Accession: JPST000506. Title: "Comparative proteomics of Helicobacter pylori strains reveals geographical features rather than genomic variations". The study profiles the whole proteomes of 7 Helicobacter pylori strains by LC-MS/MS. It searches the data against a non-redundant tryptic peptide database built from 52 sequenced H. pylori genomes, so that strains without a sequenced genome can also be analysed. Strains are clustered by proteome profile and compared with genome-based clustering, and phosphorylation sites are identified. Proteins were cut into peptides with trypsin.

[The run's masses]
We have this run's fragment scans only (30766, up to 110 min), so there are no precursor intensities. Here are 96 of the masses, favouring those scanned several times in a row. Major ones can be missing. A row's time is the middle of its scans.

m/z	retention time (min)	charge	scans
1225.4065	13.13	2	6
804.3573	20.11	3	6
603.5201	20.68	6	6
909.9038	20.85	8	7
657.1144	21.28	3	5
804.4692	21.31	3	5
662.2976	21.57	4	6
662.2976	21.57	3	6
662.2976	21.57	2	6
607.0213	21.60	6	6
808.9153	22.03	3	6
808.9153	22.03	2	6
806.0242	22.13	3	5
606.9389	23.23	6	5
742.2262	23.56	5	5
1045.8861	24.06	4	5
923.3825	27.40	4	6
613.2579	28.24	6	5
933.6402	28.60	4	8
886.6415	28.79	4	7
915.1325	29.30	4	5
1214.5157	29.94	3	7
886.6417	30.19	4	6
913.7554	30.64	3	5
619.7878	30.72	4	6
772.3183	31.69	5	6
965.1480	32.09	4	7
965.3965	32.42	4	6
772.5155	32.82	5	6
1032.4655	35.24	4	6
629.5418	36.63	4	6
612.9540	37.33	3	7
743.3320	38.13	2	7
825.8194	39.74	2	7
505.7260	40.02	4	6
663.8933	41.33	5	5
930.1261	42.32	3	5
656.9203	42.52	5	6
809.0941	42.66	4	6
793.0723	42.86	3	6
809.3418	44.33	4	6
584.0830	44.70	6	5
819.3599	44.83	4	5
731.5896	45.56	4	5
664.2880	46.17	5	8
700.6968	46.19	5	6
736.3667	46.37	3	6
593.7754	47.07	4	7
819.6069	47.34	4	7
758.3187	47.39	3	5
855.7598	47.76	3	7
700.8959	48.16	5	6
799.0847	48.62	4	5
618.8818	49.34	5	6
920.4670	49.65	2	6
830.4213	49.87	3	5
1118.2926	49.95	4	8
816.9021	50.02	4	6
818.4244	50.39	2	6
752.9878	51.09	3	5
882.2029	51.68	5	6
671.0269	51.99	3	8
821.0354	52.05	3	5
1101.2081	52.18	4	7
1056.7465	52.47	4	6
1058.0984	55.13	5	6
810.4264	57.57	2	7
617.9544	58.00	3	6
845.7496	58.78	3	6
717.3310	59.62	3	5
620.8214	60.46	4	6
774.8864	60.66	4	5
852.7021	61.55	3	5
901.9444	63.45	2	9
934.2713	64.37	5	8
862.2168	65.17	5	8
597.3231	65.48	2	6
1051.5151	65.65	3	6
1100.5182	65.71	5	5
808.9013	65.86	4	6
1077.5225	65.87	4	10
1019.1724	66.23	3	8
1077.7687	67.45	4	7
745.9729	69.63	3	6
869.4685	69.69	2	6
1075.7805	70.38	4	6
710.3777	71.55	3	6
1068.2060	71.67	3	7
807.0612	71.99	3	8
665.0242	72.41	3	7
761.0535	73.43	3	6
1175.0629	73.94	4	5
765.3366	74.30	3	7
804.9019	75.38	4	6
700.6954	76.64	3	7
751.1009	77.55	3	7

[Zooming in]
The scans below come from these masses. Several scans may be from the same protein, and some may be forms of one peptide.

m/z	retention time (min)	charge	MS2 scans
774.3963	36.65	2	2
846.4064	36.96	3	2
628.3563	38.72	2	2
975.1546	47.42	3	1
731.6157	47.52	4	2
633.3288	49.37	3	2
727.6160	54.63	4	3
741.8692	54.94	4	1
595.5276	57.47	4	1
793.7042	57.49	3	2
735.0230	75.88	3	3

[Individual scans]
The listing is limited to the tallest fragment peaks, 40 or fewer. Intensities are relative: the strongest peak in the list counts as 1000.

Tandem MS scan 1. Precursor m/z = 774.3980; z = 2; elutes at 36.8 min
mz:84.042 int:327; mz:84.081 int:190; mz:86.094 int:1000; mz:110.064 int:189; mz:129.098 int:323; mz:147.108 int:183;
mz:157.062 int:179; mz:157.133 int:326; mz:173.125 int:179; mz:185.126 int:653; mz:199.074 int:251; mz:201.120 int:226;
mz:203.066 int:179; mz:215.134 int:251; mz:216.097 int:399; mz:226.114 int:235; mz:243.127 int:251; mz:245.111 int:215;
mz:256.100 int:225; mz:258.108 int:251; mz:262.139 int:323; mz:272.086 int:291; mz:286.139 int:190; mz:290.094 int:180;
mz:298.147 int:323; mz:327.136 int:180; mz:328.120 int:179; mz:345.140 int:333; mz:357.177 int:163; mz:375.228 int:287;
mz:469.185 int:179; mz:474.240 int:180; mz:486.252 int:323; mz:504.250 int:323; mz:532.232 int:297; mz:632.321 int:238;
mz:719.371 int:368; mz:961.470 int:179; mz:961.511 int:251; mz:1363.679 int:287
Top candidate: IASDSLEISQEIDK (confident, 99%)
Annotation:
- y(1)+, 147.11
- y(2)+, 262.14
- y(3)+, 375.23
- y(4)+, 504.25
- y(5)+, 632.32
- y(6)+, 719.37
- y(8)+, 961.47
- y(12)+, 1363.68
- b(2)+, 185.13
- y(1)-H2O+, 129.10
- y(2)-NH3+, 245.11
- y(4)-H2O+, 486.25
- a(2)+, 157.13
- int. SL-CO, 173.13
- int. SL, 201.12
- int. SD, 203.07
- int. SQ, 216.10
- int. QE, 258.11
- int. SDS-H2O, 272.09
- int. SDS, 290.09
- int. SQE, 345.14
- imm E-H2O, 84.04
- imm K-NH3, 84.08
- imm L/I, 86.09

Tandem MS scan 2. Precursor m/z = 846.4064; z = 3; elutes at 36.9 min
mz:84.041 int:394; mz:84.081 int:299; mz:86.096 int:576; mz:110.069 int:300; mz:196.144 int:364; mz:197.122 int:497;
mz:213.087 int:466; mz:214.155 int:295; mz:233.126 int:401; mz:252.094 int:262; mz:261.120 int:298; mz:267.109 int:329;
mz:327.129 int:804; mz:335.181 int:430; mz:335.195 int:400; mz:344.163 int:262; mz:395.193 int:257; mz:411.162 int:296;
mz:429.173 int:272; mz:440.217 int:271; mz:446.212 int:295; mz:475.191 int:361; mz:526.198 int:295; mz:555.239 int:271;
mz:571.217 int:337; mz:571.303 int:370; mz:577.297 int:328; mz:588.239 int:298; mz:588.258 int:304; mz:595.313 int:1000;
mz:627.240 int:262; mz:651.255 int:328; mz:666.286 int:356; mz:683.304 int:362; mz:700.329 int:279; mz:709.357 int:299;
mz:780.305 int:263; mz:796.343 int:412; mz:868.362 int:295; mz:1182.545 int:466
Top candidate: QLNANENTQITQPDNFNPYTSK (possible, 60%); or another sequence or form (possible, 40%)
Annotation:
- y(3)+, 335.20
- y(5)+, 595.31
- y(6)+, 709.36
- y(10)+, 1182.55
- y(5)-H2O+, 577.30
- b(8)-NH3+, 868.36
- a(2)+, 214.16
- int. PDN, 327.13
- int. NANE, 429.17
- int. PDNFN, 588.24
- imm E-H2O, 84.04
- imm K-NH3, 84.08
- imm L/I, 86.10

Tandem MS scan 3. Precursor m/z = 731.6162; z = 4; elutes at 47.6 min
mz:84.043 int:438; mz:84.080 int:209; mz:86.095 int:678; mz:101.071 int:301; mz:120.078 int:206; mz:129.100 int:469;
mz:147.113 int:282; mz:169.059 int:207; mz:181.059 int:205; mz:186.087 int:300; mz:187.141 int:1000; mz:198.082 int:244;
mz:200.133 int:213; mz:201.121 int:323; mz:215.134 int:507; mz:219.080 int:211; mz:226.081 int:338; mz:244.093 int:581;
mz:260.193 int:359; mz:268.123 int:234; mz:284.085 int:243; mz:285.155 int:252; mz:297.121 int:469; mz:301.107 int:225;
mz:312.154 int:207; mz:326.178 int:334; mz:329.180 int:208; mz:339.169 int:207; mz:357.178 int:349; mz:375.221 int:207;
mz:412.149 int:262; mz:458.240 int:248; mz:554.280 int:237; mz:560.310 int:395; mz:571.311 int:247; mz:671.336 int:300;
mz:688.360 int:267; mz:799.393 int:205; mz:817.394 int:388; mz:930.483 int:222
Top candidate: TIENITTSIQGVSSQSEAM(ox)IEQGQDIK (probable, 90%)
Annotation:
- y(1)+, 147.11
- y(2)+, 260.19
- y(3)+, 375.22
- y(5)+, 560.31
- y(6)+, 688.36
- y(7)+, 817.39
- y(8)+, 930.48
- b(2)+, 215.13
- b(4)+, 458.24
- b(5)+, 571.31
- y(1)-H2O+, 129.10
- y(6)-NH3+, 671.34
- y(7)-H2O+, 799.39
- b(3)-H2O+, 326.18
- b(5)-NH3+, 554.28
- a(2)+, 187.14
- int. QG, 186.09
- int. SI, 201.12
- int. AM(ox), 219.08
- int. EN-H2O, 226.08
- int. EN, 244.09
- int. QGV, 285.16
- int. NIT, 329.18
- int. IEN-H2O, 339.17
- int. IEN, 357.18
- imm E-H2O, 84.04
- imm K-NH3, 84.08
- imm L/I, 86.10
- imm Q, 101.07

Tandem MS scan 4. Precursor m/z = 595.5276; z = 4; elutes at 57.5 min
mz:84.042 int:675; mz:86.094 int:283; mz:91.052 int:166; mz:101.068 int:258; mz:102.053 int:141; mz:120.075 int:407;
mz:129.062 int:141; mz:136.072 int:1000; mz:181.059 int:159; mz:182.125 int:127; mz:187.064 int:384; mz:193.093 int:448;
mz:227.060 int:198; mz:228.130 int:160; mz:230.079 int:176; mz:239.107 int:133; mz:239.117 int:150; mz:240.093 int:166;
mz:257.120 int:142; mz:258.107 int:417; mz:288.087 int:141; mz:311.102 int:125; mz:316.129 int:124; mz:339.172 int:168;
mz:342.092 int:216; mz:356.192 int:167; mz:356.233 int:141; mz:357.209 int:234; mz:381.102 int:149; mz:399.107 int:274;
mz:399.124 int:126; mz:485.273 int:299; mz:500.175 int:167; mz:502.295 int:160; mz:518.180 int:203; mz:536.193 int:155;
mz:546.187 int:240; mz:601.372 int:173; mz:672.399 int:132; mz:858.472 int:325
Top candidate: EDDGFYM(ox)SVGYQIGEAVQQVK (possible, 60%); or another sequence or form (possible, 40%)
Annotation:
- y(4)+, 502.30
- y(5)+, 601.37
- y(6)+, 672.40
- y(8)+, 858.47
- y(3)-H2O+, 356.23
- y(3)-NH3+, 357.21
- y(4)-NH3+, 485.27
- b(2)-H2O+, 227.06
- b(3)-H2O+, 342.09
- b(4)-H2O+, 399.11
- b(5)-H2O+, 546.19
- a(1)+, 102.05
- int. GEA-H2O, 240.09
- int. GEA, 258.11
- int. DDG, 288.09
- int. VQQ, 356.19
- imm E-H2O, 84.04
- imm L/I, 86.09
- imm Q, 101.07

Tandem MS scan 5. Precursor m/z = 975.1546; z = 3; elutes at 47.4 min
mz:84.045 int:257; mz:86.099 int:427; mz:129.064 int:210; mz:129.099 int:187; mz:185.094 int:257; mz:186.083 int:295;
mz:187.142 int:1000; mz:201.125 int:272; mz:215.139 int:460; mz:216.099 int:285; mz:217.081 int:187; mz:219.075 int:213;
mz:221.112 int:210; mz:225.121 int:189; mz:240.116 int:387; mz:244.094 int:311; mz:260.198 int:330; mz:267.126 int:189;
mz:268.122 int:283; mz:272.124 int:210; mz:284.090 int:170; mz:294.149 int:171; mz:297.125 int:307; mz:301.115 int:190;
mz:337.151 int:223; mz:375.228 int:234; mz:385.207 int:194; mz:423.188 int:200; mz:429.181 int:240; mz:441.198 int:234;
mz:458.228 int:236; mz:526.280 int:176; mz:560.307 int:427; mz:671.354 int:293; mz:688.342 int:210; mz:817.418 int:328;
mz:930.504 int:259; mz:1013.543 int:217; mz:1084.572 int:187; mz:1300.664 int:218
The same neutral mass as scan 3, at another charge and at about the same time. Recurring here: that scan's b(2)+, b(4)+, y(2)+, y(3)+, y(5)+ and y(8)+.
Top candidate: TIENITTSIQGVSSQSEAM(ox)IEQGQDIK (probable, 90%)
Annotation:
- y(2)+, 260.20
- y(3)+, 375.23
- y(5)+, 560.31
- y(6)+, 688.34
- y(7)+, 817.42
- y(8)+, 930.50
- b(2)+, 215.14
- b(4)+, 458.23
- y(6)-NH3+, 671.35
- y(9)-CH4SO+, 1013.54
- y(12)-CH4SO+, 1300.66
- b(4)-NH3+, 441.20
- b(10)-NH3+, 1084.57
- a(2)+, 187.14
- int. SI, 201.13
- int. SQ, 216.10
- int. SE, 217.08
- int. EN, 244.09
- int. GQD, 301.12
- int. QGQD, 429.18
- imm E-H2O, 84.05
- imm L/I, 86.10

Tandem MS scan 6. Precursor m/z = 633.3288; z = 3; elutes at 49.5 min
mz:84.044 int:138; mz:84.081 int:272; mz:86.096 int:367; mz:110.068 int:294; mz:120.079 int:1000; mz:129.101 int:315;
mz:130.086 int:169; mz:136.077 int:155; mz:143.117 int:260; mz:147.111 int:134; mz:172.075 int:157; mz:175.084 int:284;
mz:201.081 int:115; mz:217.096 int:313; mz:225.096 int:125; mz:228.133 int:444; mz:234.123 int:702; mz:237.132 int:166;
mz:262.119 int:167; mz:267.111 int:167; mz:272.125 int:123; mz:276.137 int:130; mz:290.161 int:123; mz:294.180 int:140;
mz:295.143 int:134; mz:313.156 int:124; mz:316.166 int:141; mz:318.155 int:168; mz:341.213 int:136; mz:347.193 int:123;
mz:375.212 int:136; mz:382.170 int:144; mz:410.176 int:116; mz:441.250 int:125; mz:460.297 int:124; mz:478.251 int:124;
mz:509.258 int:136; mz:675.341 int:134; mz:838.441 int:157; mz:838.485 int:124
Top candidate: NFILANSHVAGVSM(ox)FFK (possible, 55%); or NFILSNSHVAGVSMFFK (unlikely, 35%)
Another sequence also explains some of the peaks.
Annotation (best match):
- y(1)+, 147.11
- y(2)+, 294.18
- y(3)+, 441.25
- y(5)+, 675.34
- b(2)+, 262.12
- b(3)+, 375.21
- y(1)-H2O+, 129.10
- y(1)-NH3+, 130.09
- y(8)-CH4SO+, 838.44
- a(2)+, 234.12
- int. SH, 225.10
- int. VAG, 228.13
- int. HV, 237.13
- int. FF, 295.14
- int. ANSH, 410.18
- imm K-NH3, 84.08
- imm L/I, 86.10
- imm H, 110.07
- imm F, 120.08

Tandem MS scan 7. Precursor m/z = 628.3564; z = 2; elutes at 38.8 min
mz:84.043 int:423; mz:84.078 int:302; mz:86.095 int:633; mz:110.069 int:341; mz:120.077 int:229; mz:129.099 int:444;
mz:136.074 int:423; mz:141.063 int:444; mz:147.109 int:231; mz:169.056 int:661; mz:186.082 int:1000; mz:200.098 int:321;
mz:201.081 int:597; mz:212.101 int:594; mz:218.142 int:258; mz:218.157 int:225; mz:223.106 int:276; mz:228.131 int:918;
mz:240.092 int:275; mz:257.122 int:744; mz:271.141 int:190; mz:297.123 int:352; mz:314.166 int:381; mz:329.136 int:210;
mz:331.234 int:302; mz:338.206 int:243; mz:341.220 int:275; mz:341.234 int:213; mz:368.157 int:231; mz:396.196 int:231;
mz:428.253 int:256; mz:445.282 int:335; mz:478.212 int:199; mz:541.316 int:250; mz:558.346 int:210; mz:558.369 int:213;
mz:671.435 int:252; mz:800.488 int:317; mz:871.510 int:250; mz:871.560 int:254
Top candidate: ANAQAEILNLAK (confident, 99%)
Annotation:
- y(1)+, 147.11
- y(2)+, 218.16
- y(3)+, 331.23
- y(4)+, 445.28
- y(5)+, 558.37
- y(6)+, 671.44
- y(7)+, 800.49
- y(8)+, 871.51
- b(2)+, 186.08
- b(3)+, 257.12
- y(1)-H2O+, 129.10
- y(4)-NH3+, 428.25
- y(5)-NH3+, 541.32
- b(2)-NH3+, 169.06
- b(3)-NH3+, 240.09
- b(4)-NH3+, 368.16
- int. LN, 228.13
- int. AQA, 271.14
- int. AEI, 314.17
- int. ILN, 341.22
- imm E-H2O, 84.04
- imm K-NH3, 84.08
- imm L/I, 86.10

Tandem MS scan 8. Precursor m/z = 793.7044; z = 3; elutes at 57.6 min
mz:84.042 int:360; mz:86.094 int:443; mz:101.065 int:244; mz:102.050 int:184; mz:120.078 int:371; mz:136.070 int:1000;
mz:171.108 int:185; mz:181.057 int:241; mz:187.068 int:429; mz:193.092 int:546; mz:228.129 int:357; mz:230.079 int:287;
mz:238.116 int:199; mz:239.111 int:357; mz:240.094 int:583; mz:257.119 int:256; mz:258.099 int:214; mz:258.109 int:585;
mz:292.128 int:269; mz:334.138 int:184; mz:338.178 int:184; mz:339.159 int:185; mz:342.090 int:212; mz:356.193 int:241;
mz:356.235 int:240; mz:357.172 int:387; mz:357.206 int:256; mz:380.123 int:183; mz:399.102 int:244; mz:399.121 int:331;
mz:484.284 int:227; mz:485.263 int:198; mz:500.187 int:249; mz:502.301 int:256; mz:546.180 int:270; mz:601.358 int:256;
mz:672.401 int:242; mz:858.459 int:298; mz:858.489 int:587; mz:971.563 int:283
Top candidate: EDDGFYM(ox)SVGYQIGEAVQQVK (probable, 90%)
Annotation:
- y(4)+, 502.30
- y(5)+, 601.36
- y(6)+, 672.40
- y(8)+, 858.46
- y(9)+, 971.56
- y(3)-NH3+, 357.21
- y(4)-H2O+, 484.28
- y(4)-NH3+, 485.26
- b(3)-H2O+, 342.09
- b(4)-H2O+, 399.12
- b(5)-H2O+, 546.18
- int. GEA-H2O, 240.09
- int. GEA, 258.11
- int. M(ox)SV, 334.14
- int. VQQ, 356.19
- int. GEAV, 357.17
- imm E-H2O, 84.04
- imm L/I, 86.09

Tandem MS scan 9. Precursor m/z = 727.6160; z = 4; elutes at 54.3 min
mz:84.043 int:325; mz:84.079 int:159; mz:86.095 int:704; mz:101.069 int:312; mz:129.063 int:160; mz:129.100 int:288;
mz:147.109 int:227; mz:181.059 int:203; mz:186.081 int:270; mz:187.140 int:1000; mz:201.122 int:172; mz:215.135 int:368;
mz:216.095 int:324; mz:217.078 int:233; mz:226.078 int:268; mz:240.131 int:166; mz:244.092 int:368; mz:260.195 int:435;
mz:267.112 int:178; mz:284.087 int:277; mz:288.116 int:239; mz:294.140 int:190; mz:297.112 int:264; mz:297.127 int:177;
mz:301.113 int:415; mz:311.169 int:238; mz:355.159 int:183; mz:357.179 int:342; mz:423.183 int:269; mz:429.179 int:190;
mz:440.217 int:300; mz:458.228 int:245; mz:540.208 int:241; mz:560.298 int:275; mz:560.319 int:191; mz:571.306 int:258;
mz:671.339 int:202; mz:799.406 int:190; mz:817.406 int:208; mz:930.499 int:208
Against scan 3, this peptide measures about 16.00 Da lighter. Recurring here: that scan's b(2)+, b(4)+, b(5)+, y(1)+, y(2)+, y(5)+, y(7)+ and y(8)+.
Top candidate: TIENITTSIQGVSSQSEAMIEQGQDIK (probable, 90%)
Annotation:
- y(1)+, 147.11
- y(2)+, 260.20
- y(5)+, 560.30
- y(7)+, 817.41
- y(8)+, 930.50
- b(2)+, 215.14
- b(4)+, 458.23
- b(5)+, 571.31
- y(1)-H2O+, 129.10
- y(6)-NH3+, 671.34
- y(7)-H2O+, 799.41
- b(4)-H2O+, 440.22
- a(2)+, 187.14
- int. SI, 201.12
- int. SQ, 216.10
- int. SE, 217.08
- int. EN-H2O, 226.08
- int. EN, 244.09
- int. SEA, 288.12
- int. GQD, 301.11
- int. IEN, 357.18
- imm E-H2O, 84.04
- imm K-NH3, 84.08
- imm L/I, 86.10
- imm Q, 101.07

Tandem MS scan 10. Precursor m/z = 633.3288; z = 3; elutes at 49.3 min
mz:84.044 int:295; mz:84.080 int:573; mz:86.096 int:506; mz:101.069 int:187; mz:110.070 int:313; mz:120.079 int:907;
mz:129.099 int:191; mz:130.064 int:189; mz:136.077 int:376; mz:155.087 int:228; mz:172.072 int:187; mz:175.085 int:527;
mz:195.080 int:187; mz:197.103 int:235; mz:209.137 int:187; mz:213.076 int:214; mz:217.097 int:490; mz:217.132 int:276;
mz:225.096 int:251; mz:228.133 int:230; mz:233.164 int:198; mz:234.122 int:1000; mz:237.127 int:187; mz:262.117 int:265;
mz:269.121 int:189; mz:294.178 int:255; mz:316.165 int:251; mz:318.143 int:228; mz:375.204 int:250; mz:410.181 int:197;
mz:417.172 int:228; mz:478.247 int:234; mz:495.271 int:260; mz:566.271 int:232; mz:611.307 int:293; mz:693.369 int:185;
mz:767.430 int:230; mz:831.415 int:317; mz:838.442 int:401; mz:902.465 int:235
Top candidate: NFILANSHVAGVSM(ox)FFK (probable, 90%)
Annotation:
- y(2)+, 294.18
- y(7)+, 831.42
- y(8)+, 902.47
- b(2)+, 262.12
- b(3)+, 375.20
- y(1)-H2O+, 129.10
- y(8)-CH4SO+, 838.44
- a(2)+, 234.12
- int. VAG, 228.13
- int. ANSH, 410.18
- imm K-NH3, 84.08
- imm L/I, 86.10
- imm H, 110.07
- imm F, 120.08

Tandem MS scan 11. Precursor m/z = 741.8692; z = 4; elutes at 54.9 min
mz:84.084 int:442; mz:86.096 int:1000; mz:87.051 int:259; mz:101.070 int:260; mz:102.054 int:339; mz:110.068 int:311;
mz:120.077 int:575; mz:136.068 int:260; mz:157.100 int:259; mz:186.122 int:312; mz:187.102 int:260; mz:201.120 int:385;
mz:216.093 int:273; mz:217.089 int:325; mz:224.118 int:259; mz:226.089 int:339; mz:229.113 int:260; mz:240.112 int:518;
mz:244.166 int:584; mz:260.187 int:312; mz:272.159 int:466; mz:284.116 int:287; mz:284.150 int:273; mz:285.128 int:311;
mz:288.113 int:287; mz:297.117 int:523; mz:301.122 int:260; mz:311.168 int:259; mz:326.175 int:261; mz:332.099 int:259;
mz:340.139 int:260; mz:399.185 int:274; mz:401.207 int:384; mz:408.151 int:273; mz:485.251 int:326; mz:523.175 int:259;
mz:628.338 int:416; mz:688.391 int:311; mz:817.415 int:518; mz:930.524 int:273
Top candidate: (cam)-TIENITTSIQGVSSQSEAMIEQGQDIK (possible, 40%); or another sequence or form (possible, 60%)
Annotation:
- y(2)+, 260.19
- y(6)+, 688.39
- y(7)+, 817.42
- y(8)+, 930.52
- b(2)+, 272.16
- b(3)+, 401.21
- b(5)+, 628.34
- a(2)+, 244.17
- int. GQD, 301.12
- imm K-NH3, 84.08
- imm L/I, 86.10
- imm Q, 101.07
- imm E, 102.05

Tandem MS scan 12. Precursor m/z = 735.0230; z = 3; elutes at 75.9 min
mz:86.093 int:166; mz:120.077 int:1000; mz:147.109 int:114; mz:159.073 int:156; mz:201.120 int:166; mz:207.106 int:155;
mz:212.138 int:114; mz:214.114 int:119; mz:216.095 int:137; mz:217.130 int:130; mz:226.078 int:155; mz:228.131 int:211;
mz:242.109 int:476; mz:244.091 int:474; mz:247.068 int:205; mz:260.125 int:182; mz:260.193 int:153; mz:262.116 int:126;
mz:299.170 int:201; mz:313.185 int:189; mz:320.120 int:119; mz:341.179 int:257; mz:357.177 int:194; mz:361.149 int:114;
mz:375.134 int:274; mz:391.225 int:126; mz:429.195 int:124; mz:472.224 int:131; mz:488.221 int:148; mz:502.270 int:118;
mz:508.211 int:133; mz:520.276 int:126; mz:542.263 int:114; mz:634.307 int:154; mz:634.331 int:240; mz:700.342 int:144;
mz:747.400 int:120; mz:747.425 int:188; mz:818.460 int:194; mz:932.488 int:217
Top candidate: TGTVMDIFGDSFNAINEMIK (confident, 99%)
Annotation:
- y(1)+, 147.11
- y(2)+, 260.19
- y(3)+, 391.23
- y(4)+, 520.28
- y(5)+, 634.33
- y(6)+, 747.40
- y(7)+, 818.46
- y(8)+, 932.49
- b(2)+, 159.07
- b(3)+, 260.13
- y(4)-H2O+, 502.27
- b(3)-H2O+, 242.11
- b(4)-H2O+, 341.18
- b(5)-H2O+, 472.22
- b(7)-H2O+, 700.34
- int. NAI, 299.17
- int. FGD, 320.12
- int. INE, 357.18
- int. NEM, 375.13
- imm L/I, 86.09
- imm F, 120.08

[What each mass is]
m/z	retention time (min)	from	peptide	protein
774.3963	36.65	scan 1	IASDSLEISQEIDK	Chemotaxis protein (A0A518YGP1)
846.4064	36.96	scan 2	QLNANENTQITQPDNFNPYTSK (uncertain)	SabA N-terminal extracellular adhesion domain-containing protein (A0AB73QFC4), if the peptide is right
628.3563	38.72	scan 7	ANAQAEILNLAK	a variant or close relative of SabA N-terminal extracellular adhesion domain-containing protein (A0AB73QFC4)
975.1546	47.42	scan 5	TIENITTSIQGVSSQSEAM(ox)IEQGQDIK	Chemotaxis protein (A0A518YGP1)
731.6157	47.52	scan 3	TIENITTSIQGVSSQSEAM(ox)IEQGQDIK	Chemotaxis protein (A0A518YGP1)
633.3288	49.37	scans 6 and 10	NFILANSHVAGVSM(ox)FFK	Chemotaxis protein (A0A518YGP1)
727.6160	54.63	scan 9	TIENITTSIQGVSSQSEAMIEQGQDIK	Chemotaxis protein (A0A518YGP1)
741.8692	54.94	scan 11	(cam)-TIENITTSIQGVSSQSEAMIEQGQDIK (only a guess)	Chemotaxis protein (A0A518YGP1), if the peptide is right
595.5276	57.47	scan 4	EDDGFYM(ox)SVGYQIGEAVQQVK (uncertain)	SabA N-terminal extracellular adhesion domain-containing protein (A0AB73QFC4), if the peptide is right
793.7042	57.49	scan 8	EDDGFYM(ox)SVGYQIGEAVQQVK	SabA N-terminal extracellular adhesion domain-containing protein (A0AB73QFC4)
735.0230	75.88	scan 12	TGTVMDIFGDSFNAINEMIK	a variant or close relative of SabA N-terminal extracellular adhesion domain-containing protein (A0AB73QFC4)

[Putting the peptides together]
- Scans 1, 3, 5, 9 and 10: 3 peptides of Chemotaxis protein (CV728_07105, A0A518YGP1). These scans cover residues 90-106, 522-548 and 648-661 of its 675 residues. Scans 6 and 11 may belong here too.
- Scans 7, 8 and 12: 3 peptides of SabA N-terminal extracellular adhesion domain-containing protein (BB451_04060, A0AB73QFC4) or of its close relatives. Scans 2 and 4 may belong here too.